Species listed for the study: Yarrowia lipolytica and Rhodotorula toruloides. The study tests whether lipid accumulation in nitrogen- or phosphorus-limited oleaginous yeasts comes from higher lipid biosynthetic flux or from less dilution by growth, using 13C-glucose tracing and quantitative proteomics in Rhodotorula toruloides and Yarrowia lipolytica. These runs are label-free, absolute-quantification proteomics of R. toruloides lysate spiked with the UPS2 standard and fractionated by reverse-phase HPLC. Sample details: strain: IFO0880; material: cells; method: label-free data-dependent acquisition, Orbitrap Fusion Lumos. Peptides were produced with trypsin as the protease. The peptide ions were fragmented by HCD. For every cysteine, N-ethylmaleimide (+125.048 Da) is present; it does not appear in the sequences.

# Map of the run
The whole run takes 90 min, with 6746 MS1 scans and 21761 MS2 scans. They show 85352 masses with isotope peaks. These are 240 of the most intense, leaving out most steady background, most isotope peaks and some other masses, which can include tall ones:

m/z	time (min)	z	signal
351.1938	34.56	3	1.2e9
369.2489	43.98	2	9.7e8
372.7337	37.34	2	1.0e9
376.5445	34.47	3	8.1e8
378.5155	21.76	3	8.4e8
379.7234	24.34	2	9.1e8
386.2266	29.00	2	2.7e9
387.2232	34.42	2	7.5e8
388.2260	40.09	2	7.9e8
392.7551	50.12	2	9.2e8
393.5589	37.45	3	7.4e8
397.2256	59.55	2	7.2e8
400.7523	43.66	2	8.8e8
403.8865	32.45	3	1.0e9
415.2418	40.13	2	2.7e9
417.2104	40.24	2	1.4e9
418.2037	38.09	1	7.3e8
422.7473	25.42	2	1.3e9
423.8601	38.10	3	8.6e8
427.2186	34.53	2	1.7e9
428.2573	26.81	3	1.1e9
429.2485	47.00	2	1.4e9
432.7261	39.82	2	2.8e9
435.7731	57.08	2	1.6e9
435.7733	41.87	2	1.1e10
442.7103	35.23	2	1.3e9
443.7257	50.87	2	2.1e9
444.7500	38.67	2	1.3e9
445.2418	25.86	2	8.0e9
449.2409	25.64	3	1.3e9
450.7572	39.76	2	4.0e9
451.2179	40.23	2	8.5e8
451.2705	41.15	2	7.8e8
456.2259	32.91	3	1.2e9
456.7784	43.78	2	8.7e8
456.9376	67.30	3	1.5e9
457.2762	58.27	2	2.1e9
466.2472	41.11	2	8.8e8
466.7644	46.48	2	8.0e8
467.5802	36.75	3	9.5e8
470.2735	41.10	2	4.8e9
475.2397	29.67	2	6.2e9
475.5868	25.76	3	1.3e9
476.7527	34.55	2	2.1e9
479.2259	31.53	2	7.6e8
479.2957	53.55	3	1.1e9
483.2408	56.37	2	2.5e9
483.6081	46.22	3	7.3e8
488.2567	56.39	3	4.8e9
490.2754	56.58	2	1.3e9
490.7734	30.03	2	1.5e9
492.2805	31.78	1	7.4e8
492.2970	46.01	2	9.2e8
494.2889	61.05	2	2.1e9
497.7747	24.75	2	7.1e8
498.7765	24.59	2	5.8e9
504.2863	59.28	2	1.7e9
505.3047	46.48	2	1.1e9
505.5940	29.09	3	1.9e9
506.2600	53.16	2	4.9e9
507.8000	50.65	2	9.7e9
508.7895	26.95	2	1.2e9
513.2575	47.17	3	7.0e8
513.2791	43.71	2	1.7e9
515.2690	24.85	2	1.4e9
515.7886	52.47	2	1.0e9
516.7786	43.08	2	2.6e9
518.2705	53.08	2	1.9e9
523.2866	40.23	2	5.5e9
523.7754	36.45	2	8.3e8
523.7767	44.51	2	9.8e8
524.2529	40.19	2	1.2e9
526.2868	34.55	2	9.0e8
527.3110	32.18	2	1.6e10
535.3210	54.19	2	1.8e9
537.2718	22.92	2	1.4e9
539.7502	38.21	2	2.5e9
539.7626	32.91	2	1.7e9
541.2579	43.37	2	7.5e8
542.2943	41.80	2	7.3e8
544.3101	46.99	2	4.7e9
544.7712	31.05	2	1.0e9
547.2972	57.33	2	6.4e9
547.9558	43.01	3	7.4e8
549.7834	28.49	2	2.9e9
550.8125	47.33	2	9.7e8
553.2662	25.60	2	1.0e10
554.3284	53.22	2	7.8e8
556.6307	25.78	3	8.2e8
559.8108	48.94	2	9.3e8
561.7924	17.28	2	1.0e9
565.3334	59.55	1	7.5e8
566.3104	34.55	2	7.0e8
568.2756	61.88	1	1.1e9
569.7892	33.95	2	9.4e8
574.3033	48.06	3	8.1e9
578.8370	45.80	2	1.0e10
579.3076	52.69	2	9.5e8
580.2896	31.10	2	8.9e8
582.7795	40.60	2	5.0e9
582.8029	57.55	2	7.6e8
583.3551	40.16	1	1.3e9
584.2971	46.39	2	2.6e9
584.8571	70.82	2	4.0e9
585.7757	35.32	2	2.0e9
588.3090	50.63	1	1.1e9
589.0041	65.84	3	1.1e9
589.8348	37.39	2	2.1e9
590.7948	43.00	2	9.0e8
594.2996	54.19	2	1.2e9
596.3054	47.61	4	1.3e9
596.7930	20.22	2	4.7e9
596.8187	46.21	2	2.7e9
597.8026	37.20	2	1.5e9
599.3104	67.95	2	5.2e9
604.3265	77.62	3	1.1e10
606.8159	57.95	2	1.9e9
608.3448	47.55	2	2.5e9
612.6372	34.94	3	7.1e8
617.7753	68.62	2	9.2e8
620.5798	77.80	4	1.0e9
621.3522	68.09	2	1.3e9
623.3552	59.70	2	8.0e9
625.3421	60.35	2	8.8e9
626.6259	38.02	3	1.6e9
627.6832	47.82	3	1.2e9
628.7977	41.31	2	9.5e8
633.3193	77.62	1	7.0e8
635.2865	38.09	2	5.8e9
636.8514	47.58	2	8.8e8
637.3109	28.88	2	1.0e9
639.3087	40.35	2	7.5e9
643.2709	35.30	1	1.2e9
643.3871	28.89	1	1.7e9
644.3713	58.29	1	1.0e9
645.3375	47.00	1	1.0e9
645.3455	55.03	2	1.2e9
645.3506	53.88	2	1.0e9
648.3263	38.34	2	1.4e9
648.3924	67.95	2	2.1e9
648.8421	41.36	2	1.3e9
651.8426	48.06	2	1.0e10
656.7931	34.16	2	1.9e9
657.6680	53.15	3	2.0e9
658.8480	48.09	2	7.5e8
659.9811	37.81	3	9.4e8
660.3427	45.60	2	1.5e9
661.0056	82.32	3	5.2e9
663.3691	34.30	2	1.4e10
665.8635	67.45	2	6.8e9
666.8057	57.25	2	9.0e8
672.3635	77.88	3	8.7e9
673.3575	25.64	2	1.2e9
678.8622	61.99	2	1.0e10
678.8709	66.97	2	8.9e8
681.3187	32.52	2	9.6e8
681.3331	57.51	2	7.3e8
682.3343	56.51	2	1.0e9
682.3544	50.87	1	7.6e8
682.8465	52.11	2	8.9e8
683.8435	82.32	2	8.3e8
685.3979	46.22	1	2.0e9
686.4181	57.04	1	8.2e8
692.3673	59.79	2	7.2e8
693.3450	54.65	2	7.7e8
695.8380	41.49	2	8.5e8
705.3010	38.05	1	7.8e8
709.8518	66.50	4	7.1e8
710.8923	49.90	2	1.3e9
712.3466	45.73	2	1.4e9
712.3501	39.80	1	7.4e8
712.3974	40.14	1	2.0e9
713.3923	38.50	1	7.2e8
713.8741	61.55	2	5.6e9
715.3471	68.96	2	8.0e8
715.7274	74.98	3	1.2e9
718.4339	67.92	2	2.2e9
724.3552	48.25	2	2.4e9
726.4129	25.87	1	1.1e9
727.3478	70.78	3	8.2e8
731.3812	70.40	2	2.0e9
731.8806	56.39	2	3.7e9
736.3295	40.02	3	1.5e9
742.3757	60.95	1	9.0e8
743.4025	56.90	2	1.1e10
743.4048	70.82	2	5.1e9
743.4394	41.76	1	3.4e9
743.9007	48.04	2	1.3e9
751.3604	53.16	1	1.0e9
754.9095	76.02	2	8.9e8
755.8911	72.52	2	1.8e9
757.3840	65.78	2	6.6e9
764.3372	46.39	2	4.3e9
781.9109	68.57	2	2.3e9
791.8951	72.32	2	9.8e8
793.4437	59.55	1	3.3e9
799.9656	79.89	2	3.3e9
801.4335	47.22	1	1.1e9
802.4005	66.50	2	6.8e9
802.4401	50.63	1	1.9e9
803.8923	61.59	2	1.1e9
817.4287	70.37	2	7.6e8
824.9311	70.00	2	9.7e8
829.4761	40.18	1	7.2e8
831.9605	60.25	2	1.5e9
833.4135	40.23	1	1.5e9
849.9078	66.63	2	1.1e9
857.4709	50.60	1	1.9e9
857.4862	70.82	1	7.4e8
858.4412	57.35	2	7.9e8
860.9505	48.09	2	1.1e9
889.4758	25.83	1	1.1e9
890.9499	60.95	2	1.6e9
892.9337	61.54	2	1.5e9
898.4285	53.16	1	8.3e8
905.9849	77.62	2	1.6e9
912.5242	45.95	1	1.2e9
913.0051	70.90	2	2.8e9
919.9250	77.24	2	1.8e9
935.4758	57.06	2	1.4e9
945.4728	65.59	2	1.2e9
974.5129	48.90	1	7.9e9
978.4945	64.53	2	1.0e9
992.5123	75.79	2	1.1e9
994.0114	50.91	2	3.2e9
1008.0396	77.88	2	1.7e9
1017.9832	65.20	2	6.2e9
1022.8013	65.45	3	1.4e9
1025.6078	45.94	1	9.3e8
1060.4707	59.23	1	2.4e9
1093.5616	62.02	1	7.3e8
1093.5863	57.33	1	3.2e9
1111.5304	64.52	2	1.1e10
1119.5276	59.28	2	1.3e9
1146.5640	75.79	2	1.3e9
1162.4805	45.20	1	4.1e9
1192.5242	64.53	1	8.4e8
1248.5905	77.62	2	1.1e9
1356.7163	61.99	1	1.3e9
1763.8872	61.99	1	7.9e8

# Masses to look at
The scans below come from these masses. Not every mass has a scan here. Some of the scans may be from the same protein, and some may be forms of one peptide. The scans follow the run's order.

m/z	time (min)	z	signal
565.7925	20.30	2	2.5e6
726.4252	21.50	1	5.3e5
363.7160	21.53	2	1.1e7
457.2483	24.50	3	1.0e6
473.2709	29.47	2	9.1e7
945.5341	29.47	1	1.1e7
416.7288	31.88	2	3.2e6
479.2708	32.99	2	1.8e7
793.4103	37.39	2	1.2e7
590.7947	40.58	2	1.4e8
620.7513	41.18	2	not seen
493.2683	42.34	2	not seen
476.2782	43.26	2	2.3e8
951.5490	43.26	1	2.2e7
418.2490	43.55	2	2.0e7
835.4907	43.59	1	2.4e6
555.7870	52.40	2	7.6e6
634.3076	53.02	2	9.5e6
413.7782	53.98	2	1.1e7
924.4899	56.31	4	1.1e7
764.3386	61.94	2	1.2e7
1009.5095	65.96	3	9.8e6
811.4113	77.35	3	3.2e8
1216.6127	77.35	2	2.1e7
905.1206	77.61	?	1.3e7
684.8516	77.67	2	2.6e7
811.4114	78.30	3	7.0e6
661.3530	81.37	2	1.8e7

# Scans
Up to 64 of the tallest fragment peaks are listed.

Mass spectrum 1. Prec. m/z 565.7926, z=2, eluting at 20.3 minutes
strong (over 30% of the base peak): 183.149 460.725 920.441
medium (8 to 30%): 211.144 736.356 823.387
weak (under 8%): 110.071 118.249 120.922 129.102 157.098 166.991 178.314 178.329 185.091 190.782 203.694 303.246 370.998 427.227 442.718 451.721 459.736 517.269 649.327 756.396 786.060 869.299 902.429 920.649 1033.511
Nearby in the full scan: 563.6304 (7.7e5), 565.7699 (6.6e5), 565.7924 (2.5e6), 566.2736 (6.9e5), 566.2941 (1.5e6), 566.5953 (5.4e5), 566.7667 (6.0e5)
Likeliest peptide: PLPSSSSAGTAR 0.90
Assignments: 460.725 [y10 2+] | 920.441 [y10] | 183.149 [a2] | 211.144 [b2] | 823.387 [y9] | 736.356 [y8] | 185.091 [int. PS] | 517.269 [y11 2+] | 451.721 [y10-H2O 2+] | 649.327 [y7] | 157.098 [int. PS-CO] | 1033.511 [y11] | 902.429 [y10-H2O]

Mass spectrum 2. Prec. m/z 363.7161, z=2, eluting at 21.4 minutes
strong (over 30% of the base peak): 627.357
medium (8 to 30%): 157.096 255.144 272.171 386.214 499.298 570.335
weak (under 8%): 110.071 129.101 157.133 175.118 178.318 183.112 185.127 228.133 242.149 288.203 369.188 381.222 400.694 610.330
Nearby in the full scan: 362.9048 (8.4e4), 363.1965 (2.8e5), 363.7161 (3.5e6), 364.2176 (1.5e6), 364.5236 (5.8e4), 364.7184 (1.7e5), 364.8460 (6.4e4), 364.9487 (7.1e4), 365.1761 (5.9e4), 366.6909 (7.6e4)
Likeliest peptide: VGALNPR 0.99
Assignments: 627.357 [y6] | 570.335 [y5] | 499.298 [y4] | 157.096 [b2] | 255.144 [y2-NH3] | 386.214 [y3] | 272.171 [y2] | 228.133 [b3] | 175.118 [y1] | 129.101 [a2] | 369.188 [y3-NH3] | 157.133 [int. AL-CO] | 610.330 [y6-NH3] | 242.149 [int. GAL] | 185.127 [int. AL]

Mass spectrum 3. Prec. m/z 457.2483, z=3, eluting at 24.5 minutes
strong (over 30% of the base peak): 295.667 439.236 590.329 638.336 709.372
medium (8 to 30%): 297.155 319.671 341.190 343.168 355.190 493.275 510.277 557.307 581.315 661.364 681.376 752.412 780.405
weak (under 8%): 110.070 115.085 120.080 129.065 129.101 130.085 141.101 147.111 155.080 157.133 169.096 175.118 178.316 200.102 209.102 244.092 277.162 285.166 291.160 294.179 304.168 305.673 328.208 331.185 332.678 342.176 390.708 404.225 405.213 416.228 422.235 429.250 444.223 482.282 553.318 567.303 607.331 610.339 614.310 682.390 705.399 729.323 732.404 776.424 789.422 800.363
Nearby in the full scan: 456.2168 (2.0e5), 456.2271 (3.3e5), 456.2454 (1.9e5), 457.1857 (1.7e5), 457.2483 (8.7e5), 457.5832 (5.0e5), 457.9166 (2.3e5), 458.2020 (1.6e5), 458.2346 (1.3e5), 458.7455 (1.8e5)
Likeliest peptide: unassigned

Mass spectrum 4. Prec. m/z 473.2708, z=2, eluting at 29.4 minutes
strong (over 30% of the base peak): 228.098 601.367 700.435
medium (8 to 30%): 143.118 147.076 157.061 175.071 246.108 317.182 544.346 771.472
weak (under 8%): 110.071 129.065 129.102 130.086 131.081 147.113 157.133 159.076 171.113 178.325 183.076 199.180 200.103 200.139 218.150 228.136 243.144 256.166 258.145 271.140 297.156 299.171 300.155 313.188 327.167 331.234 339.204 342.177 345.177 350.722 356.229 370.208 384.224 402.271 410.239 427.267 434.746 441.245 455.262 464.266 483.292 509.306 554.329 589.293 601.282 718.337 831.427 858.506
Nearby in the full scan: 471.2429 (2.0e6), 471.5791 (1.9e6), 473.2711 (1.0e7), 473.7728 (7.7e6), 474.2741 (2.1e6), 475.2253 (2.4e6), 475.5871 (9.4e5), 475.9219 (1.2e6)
Likeliest peptide: SSAVGAAALAK 0.99
Assignments: 601.367 [y7] | 228.098 [b3-H2O] | 700.435 [y8] | 771.472 [y9] | 246.108 [b3] | 157.061 [b2-H2O] | 143.118 [int. AV-CO] | 147.076 [a2] | 175.071 [b2] | 544.346 [y6] | 317.182 [a4] | 218.150 [y2] | 271.140 [int. GAAA] | 129.065 [int. GA] | 331.234 [y3] | 345.177 [b4] | 171.113 [int. AV] | 402.271 [y4] | 350.722 [y8 2+] | 464.266 [p-H2O 2+] | 147.113 [y1] | 299.171 [int. AVGA] | 200.103 [int. GAA] | 129.102 [y1-H2O] | 159.076 [int. SA] | 858.506 [y10] | 200.139 [y2-H2O] | 256.166 [int. AAL] | 327.167 [b4-H2O] | 228.136 [int. AVG] | 131.081 [int. SA-CO] | 130.086 [y1-NH3] | 258.145 [int. SAV]

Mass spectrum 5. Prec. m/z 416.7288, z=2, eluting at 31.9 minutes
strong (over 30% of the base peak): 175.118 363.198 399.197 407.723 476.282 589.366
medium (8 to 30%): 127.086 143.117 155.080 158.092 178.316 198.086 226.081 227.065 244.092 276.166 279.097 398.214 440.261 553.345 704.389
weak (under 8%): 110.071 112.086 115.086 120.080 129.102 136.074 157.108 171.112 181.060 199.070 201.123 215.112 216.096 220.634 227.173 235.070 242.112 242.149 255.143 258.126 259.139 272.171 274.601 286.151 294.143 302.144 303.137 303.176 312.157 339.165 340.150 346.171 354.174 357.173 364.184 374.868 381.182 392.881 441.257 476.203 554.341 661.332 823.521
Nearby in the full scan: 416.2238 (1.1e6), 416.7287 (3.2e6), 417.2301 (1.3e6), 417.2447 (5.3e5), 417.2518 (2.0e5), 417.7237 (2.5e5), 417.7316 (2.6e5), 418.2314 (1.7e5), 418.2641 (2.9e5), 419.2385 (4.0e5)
Likeliest peptide: QDLLTSR 0.90; QDLLSTR 0.05
Assignments (first sequence): 407.723 [p-H2O 2+] | 363.198 [y3] | 476.282 [y4] | 175.118 [y1] | 589.366 [y5] | 226.081 [b2-H2O] | 704.389 [y6] | 244.092 [b2] | 158.092 [y1-NH3] | 227.065 [b2-NH3] | 112.086 [R-NH3 immonium] | 346.171 [y3-NH3] | 339.165 [b3-H2O] | 340.150 [b3-NH3] | 216.096 [a2] | 357.173 [b3] | 157.108 [y1-H2O] | 227.173 [int. LL]

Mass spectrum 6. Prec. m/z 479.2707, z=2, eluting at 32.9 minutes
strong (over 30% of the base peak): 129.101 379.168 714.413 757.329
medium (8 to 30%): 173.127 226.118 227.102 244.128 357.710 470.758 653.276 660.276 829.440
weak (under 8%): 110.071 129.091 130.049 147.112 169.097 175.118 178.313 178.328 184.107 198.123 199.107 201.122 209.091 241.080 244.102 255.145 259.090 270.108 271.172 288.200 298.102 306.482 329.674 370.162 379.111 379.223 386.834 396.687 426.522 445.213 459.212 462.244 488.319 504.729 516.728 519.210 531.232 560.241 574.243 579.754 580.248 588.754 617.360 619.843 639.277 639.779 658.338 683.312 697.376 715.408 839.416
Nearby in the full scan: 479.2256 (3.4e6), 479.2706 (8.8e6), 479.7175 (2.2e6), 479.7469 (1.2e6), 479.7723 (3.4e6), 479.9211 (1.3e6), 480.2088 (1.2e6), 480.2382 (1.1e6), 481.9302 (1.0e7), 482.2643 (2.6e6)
Likeliest peptide: KDPESLLR 0.99
Assignments: 714.413 [y6] | 173.127 [int. SL-CO] | 829.440 [y7] | 357.710 [y6 2+] | 244.128 [b2] | 226.118 [b2-H2O] | 470.758 [p-NH3 2+] | 227.102 [b2-NH3] | 617.360 [y5] | 488.319 [y4] | 175.118 [y1] | 201.122 [int. SL] | 271.172 [y2-NH3] | 288.200 [y2]

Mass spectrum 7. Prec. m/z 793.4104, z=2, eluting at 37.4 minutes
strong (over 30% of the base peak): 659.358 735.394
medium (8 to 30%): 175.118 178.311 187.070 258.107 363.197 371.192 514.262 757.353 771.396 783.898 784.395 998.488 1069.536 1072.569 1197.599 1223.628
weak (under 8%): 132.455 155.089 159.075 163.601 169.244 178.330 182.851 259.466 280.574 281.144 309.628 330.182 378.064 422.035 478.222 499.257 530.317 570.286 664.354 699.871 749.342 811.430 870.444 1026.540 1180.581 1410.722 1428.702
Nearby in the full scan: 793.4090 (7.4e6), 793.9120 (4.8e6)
Likeliest peptide: DAALQAQIDEAQRR with an M+1 precursor 0.99
Assignments: 735.394 [y13 2+] | 659.358 [y5] | 784.395 [p-NH3 2+] | 258.107 [b3] | 1069.536 [y9-NH3] | 175.118 [y1] | 783.898 [p-H2O 2+] | 1197.599 [y10-NH3] | 371.192 [b4] | 187.070 [b2] | 998.488 [y8-NH3] | 757.353 [y6-NH3] | 699.871 [y12 2+] | 1410.722 [b13] | 664.354 [y11 2+] | 870.444 [y7-NH3] | 811.430 [b8] | 570.286 [b6] | 530.317 [y4] | 499.257 [b5] | 159.075 [a2]

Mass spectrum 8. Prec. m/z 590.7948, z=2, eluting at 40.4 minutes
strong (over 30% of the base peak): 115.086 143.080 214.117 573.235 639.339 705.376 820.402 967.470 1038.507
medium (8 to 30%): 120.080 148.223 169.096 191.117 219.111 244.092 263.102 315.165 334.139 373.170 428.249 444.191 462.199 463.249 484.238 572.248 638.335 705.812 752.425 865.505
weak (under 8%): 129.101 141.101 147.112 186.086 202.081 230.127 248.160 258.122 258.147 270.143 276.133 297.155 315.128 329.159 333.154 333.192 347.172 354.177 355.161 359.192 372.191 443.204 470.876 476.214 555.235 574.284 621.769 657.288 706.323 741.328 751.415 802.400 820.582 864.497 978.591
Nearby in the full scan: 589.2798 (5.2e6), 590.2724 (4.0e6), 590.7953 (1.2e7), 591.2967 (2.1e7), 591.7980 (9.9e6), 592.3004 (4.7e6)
Likeliest peptide: AAAFDIESQTK 0.99
Assignments: 820.402 [y7] | 967.470 [y8] | 1038.507 [y9] | 143.080 [b2] | 705.376 [y6] | 214.117 [b3] | 115.086 [a2] | 463.249 [y4] | 120.080 [F immonium] | 191.117 [int. AF-CO] | 334.139 [int. AFD] | 219.111 [int. AF] | 263.102 [int. FD] | 484.238 [y8 2+] | 476.214 [b5] | 147.112 [y1] | 248.160 [y2] | 574.284 [y5-H2O] | 129.101 [y1-H2O] | 359.192 [y3-NH3]

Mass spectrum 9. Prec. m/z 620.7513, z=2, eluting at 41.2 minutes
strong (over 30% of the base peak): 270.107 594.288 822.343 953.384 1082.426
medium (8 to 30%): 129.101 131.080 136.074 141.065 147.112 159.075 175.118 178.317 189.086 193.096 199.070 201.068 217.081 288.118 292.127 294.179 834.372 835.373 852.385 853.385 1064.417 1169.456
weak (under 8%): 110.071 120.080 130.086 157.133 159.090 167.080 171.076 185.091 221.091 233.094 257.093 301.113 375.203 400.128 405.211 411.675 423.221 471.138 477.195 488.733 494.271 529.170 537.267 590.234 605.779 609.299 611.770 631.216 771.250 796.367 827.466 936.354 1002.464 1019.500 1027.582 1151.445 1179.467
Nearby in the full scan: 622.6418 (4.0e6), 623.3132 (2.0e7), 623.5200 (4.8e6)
Likeliest peptide: ASEMCGNEFK 0.99
Assignments: 953.384 [y7] | 822.343 [y6] | 1082.426 [y8] | 594.288 [y5] | 270.107 [b3-H2O] | 159.075 [b2] | 288.118 [b3] | 141.065 [b2-H2O] | 131.080 [a2] | 1169.456 [y9] | 217.081 [int. SE] | 294.179 [y2] | 1064.417 [y8-H2O] | 147.112 [y1] | 199.070 [int. SE-H2O] | 189.086 [int. SE-CO] | 129.101 [y1-H2O] | 477.195 [y7 2+] | 529.170 [int. CGNE] | 411.675 [y6 2+] | 400.128 [int. CGN] | 405.211 [y3-H2O] | 423.221 [y3] | 537.267 [y4] | 130.086 [y1-NH3] | 120.080 [F immonium] | 1151.445 [y9-H2O] | 301.113 [int. GNE] | 936.354 [y7-NH3]

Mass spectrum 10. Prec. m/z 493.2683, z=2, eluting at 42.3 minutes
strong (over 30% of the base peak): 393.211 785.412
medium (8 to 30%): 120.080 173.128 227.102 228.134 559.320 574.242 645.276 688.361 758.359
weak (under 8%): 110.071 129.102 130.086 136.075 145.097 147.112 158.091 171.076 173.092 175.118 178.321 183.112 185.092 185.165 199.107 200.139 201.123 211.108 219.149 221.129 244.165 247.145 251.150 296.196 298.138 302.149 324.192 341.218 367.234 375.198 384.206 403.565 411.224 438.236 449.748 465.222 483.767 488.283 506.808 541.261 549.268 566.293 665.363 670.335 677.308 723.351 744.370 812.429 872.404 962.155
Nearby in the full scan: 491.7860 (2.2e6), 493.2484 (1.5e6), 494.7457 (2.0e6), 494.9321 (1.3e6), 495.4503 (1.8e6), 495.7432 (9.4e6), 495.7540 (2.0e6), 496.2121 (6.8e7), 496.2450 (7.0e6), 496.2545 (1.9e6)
Likeliest peptide: SLPEALAER 0.99
Assignments: 393.211 [y7 2+] | 785.412 [y7] | 173.128 [a2] | 559.320 [y5] | 688.361 [y6] | 227.102 [int. PE] | 199.107 [int. PE-CO] | 201.123 [b2] | 488.283 [y4] | 175.118 [y1] | 375.198 [y3] | 298.138 [int. PEA] | 183.112 [b2-H2O] | 384.206 [y7-H2O 2+] | 411.224 [int. LPEA] | 158.091 [y1-NH3] | 449.748 [y8 2+]

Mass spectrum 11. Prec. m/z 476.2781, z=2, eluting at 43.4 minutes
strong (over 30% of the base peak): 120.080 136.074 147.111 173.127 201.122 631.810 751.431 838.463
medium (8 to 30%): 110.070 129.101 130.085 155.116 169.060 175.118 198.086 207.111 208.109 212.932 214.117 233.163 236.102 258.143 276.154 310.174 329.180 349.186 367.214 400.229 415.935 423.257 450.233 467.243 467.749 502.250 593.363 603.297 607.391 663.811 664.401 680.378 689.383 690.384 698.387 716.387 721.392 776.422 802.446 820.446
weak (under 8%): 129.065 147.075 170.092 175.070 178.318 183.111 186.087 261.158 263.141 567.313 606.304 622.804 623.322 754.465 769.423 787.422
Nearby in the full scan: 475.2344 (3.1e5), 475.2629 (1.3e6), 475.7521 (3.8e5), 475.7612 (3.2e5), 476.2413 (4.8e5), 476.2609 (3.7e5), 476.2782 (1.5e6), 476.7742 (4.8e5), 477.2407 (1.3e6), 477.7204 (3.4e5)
Likeliest peptide: LSSAGLIYK 0.99
Assignments: 751.431 [y7] | 838.463 [y8] | 136.074 [Y immonium] | 173.127 [a2] | 201.122 [b2] | 147.111 [y1] | 129.101 [y1-H2O] | 367.214 [y7-H2O 2+] | 593.363 [y5] | 664.401 [y6] | 310.174 [y2] | 130.085 [y1-NH3] | 423.257 [y3] | 820.446 [y8-H2O] | 329.180 [int. SAGL] | 175.070 [int. SS] | 183.111 [b2-H2O] | 147.075 [int. SS-CO] | 787.422 [b8-H2O] | 129.065 [int. AG]

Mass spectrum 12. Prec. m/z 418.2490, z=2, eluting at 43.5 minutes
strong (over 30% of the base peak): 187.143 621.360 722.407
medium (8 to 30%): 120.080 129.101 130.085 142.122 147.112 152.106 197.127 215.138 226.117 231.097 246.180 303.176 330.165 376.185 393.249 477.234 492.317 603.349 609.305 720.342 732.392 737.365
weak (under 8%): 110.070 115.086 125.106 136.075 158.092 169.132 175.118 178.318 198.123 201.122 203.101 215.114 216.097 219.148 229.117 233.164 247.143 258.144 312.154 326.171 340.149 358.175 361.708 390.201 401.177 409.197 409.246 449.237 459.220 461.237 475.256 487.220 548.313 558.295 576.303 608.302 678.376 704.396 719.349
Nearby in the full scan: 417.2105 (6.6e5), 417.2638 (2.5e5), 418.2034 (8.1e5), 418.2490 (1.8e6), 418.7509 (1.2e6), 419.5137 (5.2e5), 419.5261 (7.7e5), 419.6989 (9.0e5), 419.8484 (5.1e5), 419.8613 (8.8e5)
Likeliest peptide: LTEVFVK 0.98
Assignments: 722.407 [y6] | 621.360 [y5] | 187.143 [a2] | 393.249 [y3] | 492.317 [y4] | 147.112 [y1] | 246.180 [y2] | 215.138 [b2] | 330.165 [int. TEV] | 477.234 [int. TEVF] | 129.101 [y1-H2O] | 376.185 [int. EVF] | 120.080 [F immonium] | 130.085 [y1-NH3] | 231.097 [int. TE] | 603.349 [y5-H2O] | 197.127 [b2-H2O] | 229.117 [int. EV] | 247.143 [int. VF] | 219.148 [int. VF-CO] | 704.396 [y6-H2O] | 358.175 [int. EVF-H2O] | 326.171 [b3-H2O] | 475.256 [int. EVFV] | 201.122 [int. EV-CO] | 409.246 [p-H2O 2+] | 312.154 [int. TEV-H2O] | 361.708 [y6 2+] | 203.101 [int. TE-CO]

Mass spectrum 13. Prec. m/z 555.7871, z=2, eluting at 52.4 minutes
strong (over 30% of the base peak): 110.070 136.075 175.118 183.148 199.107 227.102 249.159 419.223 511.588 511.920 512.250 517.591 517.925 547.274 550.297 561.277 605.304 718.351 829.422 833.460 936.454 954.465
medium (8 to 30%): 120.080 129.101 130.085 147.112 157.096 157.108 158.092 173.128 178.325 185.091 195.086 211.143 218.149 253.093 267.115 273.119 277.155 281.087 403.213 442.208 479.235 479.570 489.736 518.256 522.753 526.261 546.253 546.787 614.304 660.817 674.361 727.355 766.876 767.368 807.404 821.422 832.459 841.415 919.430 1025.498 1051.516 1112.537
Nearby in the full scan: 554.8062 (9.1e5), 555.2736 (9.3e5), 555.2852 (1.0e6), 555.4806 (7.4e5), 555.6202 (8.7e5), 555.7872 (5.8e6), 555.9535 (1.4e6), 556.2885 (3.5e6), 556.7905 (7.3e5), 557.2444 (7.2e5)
Likeliest peptide: RFAADLFDR 0.99
Assignments: 547.274 [p-NH3 2+] | 175.118 [y1] | 561.277 [b5] | 936.454 [b8] | 550.297 [y4] | 954.465 [y8] | 718.351 [y6-H2O] | 120.080 [F immonium] | 821.422 [b7] | 674.361 [b6] | 273.119 [y2-NH3] | 546.787 [p-H2O 2+] | 919.430 [b8-NH3] | 807.404 [y7] | 158.092 [y1-NH3] | 157.108 [y1-H2O]

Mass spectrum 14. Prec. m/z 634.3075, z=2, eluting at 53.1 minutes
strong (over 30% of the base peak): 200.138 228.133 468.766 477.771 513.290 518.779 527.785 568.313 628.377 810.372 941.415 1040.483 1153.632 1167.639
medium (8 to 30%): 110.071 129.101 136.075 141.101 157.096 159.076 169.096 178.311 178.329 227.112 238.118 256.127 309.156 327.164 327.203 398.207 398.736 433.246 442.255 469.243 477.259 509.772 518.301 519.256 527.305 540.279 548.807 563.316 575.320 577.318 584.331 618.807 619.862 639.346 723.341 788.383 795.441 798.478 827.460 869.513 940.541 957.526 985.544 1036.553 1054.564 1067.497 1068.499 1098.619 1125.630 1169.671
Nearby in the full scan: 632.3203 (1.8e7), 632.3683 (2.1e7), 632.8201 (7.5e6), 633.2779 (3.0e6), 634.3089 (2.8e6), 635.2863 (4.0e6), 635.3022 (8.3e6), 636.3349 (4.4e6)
Likeliest peptide: NLVMSGFGTGER 0.90
Assignments: 941.415 [y9] | 1040.483 [y10] | 200.138 [a2] | 810.372 [y8] | 228.133 [b2] | 723.341 [y7] | 327.203 [b3] | 788.383 [b8-H2O] | 519.256 [y5]

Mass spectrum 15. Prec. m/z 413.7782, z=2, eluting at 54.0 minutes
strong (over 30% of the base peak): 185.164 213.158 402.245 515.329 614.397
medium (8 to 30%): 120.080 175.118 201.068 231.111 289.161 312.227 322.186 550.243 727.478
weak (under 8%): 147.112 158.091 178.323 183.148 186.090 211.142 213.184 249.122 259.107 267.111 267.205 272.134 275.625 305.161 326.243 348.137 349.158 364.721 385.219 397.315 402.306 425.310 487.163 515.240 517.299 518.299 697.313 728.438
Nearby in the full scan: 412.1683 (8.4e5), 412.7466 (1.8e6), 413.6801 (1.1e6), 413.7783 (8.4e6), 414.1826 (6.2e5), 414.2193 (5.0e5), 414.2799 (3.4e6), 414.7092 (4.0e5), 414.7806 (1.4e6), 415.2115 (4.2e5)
Likeliest peptide: VIVLIGGR 0.99
Assignments: 614.397 [y6] | 185.164 [a2] | 213.158 [b2] | 515.329 [y5] | 402.245 [y4] | 289.161 [y3] | 312.227 [b3] | 175.118 [y1] | 727.478 [y7] | 272.134 [y3-NH3] | 326.243 [int. IVL] | 425.310 [b4] | 385.219 [y4-NH3] | 158.091 [y1-NH3] | 397.315 [a4]

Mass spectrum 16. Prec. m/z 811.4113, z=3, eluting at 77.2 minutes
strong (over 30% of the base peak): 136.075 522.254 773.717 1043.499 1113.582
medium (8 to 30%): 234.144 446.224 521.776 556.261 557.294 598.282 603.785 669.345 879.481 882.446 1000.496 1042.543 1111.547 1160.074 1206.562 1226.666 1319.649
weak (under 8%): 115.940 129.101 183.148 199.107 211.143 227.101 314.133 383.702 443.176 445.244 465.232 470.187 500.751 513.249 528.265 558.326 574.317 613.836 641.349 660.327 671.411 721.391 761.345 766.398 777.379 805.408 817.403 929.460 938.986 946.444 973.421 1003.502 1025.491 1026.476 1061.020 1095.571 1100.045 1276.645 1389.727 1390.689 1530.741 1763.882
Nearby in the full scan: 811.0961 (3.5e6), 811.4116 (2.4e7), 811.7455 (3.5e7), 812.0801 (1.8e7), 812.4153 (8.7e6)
Likeliest peptide: IPTDELPLYALYPENEKPDSK 0.99
Assignments: 1043.499 [y9] | 1113.582 [b10] | 773.717 [y20 3+] | 136.075 [Y immonium] | 522.254 [y9 2+] | 1206.562 [y10] | 879.481 [b8] | 557.294 [y5-NH3] | 882.446 [y15 2+] | 1226.666 [b11] | 1111.547 [y19 2+] | 1042.543 [b9] | 603.785 [y10 2+] | 234.144 [y2] | 446.224 [y4] | 556.261 [b5] | 598.282 [int. PENEK] | 669.345 [b6] | 1160.074 [y20 2+] | 1319.649 [y11] | 817.403 [y7] | 558.326 [int. PLYAL] | 1061.020 [y18 2+] | 1390.689 [y12] | 938.986 [y16 2+] | 211.143 [b2] | 805.408 [p-H2O 3+] | 1100.045 [b19 2+] | 470.187 [int. PENE] | 946.444 [y8] | 574.317 [y5] | 1389.727 [b12] | 443.176 [int. PTDE] | 1025.491 [y9-H2O] | 445.244 [int. PLYA] | 766.398 [b7] | 183.148 [a2] | 660.327 [y11 2+] | 1026.476 [y9-NH3] | 1095.571 [b10-H2O] | 1003.502 [y17 2+] | 513.249 [y9-H2O 2+] | 199.107 [int. PT] | 777.379 [y13 2+] | 721.391 [int. PLYALY] | 129.101 [y1-H2O] | 1763.882 [y15] | 641.349 [a6] | 314.133 [int. PTD] | 528.265 [a5] | 227.101 [int. PE]

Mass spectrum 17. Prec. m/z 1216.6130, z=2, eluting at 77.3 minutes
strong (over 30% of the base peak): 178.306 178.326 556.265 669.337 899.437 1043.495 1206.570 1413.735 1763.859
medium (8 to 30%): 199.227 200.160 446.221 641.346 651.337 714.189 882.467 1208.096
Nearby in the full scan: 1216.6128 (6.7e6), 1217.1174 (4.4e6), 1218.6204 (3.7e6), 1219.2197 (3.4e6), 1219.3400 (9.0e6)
The same neutral mass as scan 16, at another charge and at about the same time. Recurring here: scan 16's b5, b6, y4, y9, y10 and y15.
Likeliest peptide: IPTDELPLYALYPENEKPDSK 0.90
Assignments: 1043.495 [y9] | 1763.859 [y15] | 669.337 [b6] | 1206.570 [y10] | 556.265 [b5] | 641.346 [a6] | 446.221 [y4] | 1208.096 [p-NH3 2+] | 651.337 [b6-H2O]

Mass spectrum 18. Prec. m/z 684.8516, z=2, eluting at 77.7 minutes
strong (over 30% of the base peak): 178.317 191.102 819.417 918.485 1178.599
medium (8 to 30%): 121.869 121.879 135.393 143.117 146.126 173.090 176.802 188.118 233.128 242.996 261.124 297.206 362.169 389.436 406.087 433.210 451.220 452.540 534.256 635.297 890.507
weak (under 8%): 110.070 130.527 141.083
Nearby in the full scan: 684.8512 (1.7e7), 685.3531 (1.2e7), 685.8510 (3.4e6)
Likeliest peptide: GLLGCHIVPYTA 0.90
Assignments: 918.485 [b8] | 1178.599 [b10] | 191.102 [y2] | 819.417 [b7] | 451.220 [y4] | 261.124 [int. PY] | 433.210 [y4-H2O] | 233.128 [int. PY-CO] | 362.169 [int. PYT] | 534.256 [y9-H2O 2+] | 173.090 [y2-H2O] | 143.117 [a2] | 110.070 [H immonium]

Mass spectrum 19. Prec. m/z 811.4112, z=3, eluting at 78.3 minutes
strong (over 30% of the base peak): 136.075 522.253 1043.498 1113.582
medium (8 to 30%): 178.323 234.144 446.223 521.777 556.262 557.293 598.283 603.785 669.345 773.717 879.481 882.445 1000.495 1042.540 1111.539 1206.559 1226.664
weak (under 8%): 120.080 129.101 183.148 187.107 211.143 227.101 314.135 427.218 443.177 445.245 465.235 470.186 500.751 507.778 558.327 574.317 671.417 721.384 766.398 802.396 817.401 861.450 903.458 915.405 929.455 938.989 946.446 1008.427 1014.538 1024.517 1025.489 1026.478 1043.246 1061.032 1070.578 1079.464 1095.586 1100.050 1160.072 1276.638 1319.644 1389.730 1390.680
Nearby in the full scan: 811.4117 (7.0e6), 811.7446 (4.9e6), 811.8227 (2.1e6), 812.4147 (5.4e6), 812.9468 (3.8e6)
The same precursor as scan 16. Recurring here: scan 16's y11, y12, y15 2+, y16 2+, y18 2+, y19 2+, y20 2+ and y20 3+.
Likeliest peptide: IPTDELPLYALYPENEKPDSK 0.99
Assignments: 1043.498 [y9] | 136.075 [Y immonium] | 1113.582 [b10] | 522.253 [y9 2+] | 879.481 [b8] | 773.717 [y20 3+] | 1206.559 [y10] | 557.293 [y5-NH3] | 234.144 [y2] | 882.445 [y15 2+] | 556.262 [b5] | 603.785 [y10 2+] | 598.283 [int. PENEK] | 1226.664 [b11] | 1042.540 [b9] | 446.223 [y4] | 1111.539 [y19 2+] | 669.345 [b6] | 443.177 [int. PTDE] | 470.186 [int. PENE] | 574.317 [y5] | 817.401 [y7] | 129.101 [y1-H2O] | 766.398 [b7] | 946.446 [y8] | 1160.072 [y20 2+] | 1390.680 [y12] | 1319.644 [y11] | 1025.489 [y9-H2O] | 211.143 [b2] | 1061.032 [y18 2+] | 1100.050 [b19 2+] | 445.245 [int. PLYA] | 558.327 [int. PLYAL] | 938.989 [y16 2+] | 1026.478 [y9-NH3] | 183.148 [a2] | 1389.730 [b12] | 227.101 [int. PE] | 314.135 [int. PTD] | 427.218 [b4]

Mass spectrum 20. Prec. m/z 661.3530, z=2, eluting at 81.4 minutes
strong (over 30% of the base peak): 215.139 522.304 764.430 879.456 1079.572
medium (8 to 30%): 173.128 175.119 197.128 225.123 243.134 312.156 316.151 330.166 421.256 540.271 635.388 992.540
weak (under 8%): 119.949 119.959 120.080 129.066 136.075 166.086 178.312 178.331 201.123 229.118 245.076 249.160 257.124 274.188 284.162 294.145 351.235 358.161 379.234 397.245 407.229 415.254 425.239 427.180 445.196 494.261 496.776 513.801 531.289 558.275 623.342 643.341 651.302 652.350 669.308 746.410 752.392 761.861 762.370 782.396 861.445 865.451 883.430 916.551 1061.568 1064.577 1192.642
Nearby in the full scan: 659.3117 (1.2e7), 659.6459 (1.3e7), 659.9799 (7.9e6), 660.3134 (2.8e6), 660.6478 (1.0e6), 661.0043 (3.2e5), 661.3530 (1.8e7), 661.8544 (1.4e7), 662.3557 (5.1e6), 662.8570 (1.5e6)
Likeliest peptide: ELSLDELTFVR 0.99
Assignments: 1079.572 [y9] | 879.456 [y7] | 215.139 [a2] | 764.430 [y6] | 522.304 [y4] | 992.540 [y8] | 635.388 [y5] | 312.156 [b3-H2O] | 243.134 [b2] | 421.256 [y3] | 173.128 [int. LS-CO] | 175.119 [y1] | 540.271 [b5-H2O] | 330.166 [b3] | 316.151 [int. SLD] | 225.123 [b2-H2O] | 425.239 [b4-H2O] | 861.445 [y7-H2O] | 201.123 [int. LS] | 669.308 [b6-H2O] | 274.188 [y2] | 120.080 [F immonium] | 245.076 [int. DE] | 358.161 [int. LDE] | 1061.568 [y9-H2O] | 496.776 [y8 2+] | 558.275 [b5] | 782.396 [b7-H2O] | 652.350 [p-H2O 2+] | 445.196 [int. SLDE] | 229.118 [int. LD] | 531.289 [y9-H2O 2+]

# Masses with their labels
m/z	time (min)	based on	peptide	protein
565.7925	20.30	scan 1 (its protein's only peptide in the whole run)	PLPSSSSAGTAR	BY PROTMAP: gi|342319657|gb|EGU11604.1| Asparagine synthase [Rhodotorula glutinis ATCC 204091] (A0A0K3CFX4) (rests on one peptide)
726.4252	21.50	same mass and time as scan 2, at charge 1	VGALNPR	RHTO0S09e02278g1_1 (A0A061B490)
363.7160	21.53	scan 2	VGALNPR	RHTO0S09e02278g1_1 (A0A061B490)
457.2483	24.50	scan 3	unknown	-
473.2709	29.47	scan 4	SSAVGAAALAK	BY PROTMAP: gi|342319466|gb|EGU11414.1| DUF89 domain-containing protein [Rhodotorula glutinis ATCC 204091] (A0A0K3CNW3)
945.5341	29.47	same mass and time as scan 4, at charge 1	SSAVGAAALAK	BY PROTMAP: gi|342319466|gb|EGU11414.1| DUF89 domain-containing protein [Rhodotorula glutinis ATCC 204091] (A0A0K3CNW3)
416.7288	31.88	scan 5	QDLLTSR	RNA helicase (A0A061AD61)
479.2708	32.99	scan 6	KDPESLLR	RNA helicase (A0A061AD61)
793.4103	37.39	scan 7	DAALQAQIDEAQRR with an M+1 precursor	RNA helicase (A0A061AD61)
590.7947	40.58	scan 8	AAAFDIESQTK	Ubiquitin-activating enzyme E1-like (A0A061ADL7)
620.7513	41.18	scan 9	ASEMCGNEFK	RHTO0S09e02278g1_1 (A0A061B490)
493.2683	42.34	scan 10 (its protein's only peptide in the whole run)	SLPEALAER	Proteophosphoglycan ppg4 (A0A2T0A3Q5) (rests on one peptide)
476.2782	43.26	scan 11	LSSAGLIYK	RHTO0S09e02278g1_1 (A0A061B490)
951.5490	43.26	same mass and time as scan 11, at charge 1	LSSAGLIYK	RHTO0S09e02278g1_1 (A0A061B490)
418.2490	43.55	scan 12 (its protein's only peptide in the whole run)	LTEVFVK	hydroxymethylbilane synthase (A0A061B6Q9) (rests on one peptide)
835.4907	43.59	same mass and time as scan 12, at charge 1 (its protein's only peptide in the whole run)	LTEVFVK	hydroxymethylbilane synthase (A0A061B6Q9) (rests on one peptide)
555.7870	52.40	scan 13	RFAADLFDR	RNA helicase (A0A061AD61)
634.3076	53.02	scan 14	NLVMSGFGTGER	Ubiquitin-activating enzyme E1-like (A0A061ADL7)
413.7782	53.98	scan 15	VIVLIGGR	a variant or close relative of BY PROTMAP: gi|342319466|gb|EGU11414.1| DUF89 domain-containing protein [Rhodotorula glutinis ATCC 204091] (A0A0K3CNW3)
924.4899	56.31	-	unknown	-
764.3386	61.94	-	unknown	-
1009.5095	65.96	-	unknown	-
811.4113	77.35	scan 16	IPTDELPLYALYPENEKPDSK	RHTO0S09e02278g1_1 (A0A061B490)
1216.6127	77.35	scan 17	IPTDELPLYALYPENEKPDSK	RHTO0S09e02278g1_1 (A0A061B490)
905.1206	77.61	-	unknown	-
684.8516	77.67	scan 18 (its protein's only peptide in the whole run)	GLLGCHIVPYTA	BY PROTMAP: gi|472586809|gb|EMS24328.1| 26S proteasome non-atpase regulatory subunit 9 [Rhodosporidium toruloides NP11] gi|647398222|emb|CDR41918.1| RHTO0S06e07800g1_1 [Rhodosporidium toruloides] (A0A0K3CCA0) (rests on one peptide)
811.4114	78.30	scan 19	IPTDELPLYALYPENEKPDSK	RHTO0S09e02278g1_1 (A0A061B490)
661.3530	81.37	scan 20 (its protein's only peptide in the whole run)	ELSLDELTFVR	GTP binding protein (A0A2T0AE97) (rests on one peptide)

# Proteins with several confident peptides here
- Scans 2, 9, 11, 16, 17 and 19: 4 peptides of RHTO0S09e02278g1_1 (RHTO0S_09e02278g, A0A061B490). These scans cover residues 108-116, 179-185, 202-211 and 266-286 of its 354 residues.
- Scans 4 and 15: 2 peptides of BY PROTMAP: gi|342319466|gb|EGU11414.1| DUF89 domain-containing protein [Rhodotorula glutinis ATCC 204091] (FGENESH: predicted gene_13.68, A0A0K3CNW3) or of its close relatives.
- Scans 5, 6, 7 and 13: 4 peptides of RNA helicase (RHTO0S_01e00298g, A0A061AD61). These scans cover residues 58-66, 240-247, 351-357 and 436-449 of its 1115 residues.
- Scans 8 and 14: 2 peptides of Ubiquitin-activating enzyme E1-like (RHTO0S_01e04192g, A0A061ADL7). These scans cover residues 43-54 and 379-389 of its 647 residues.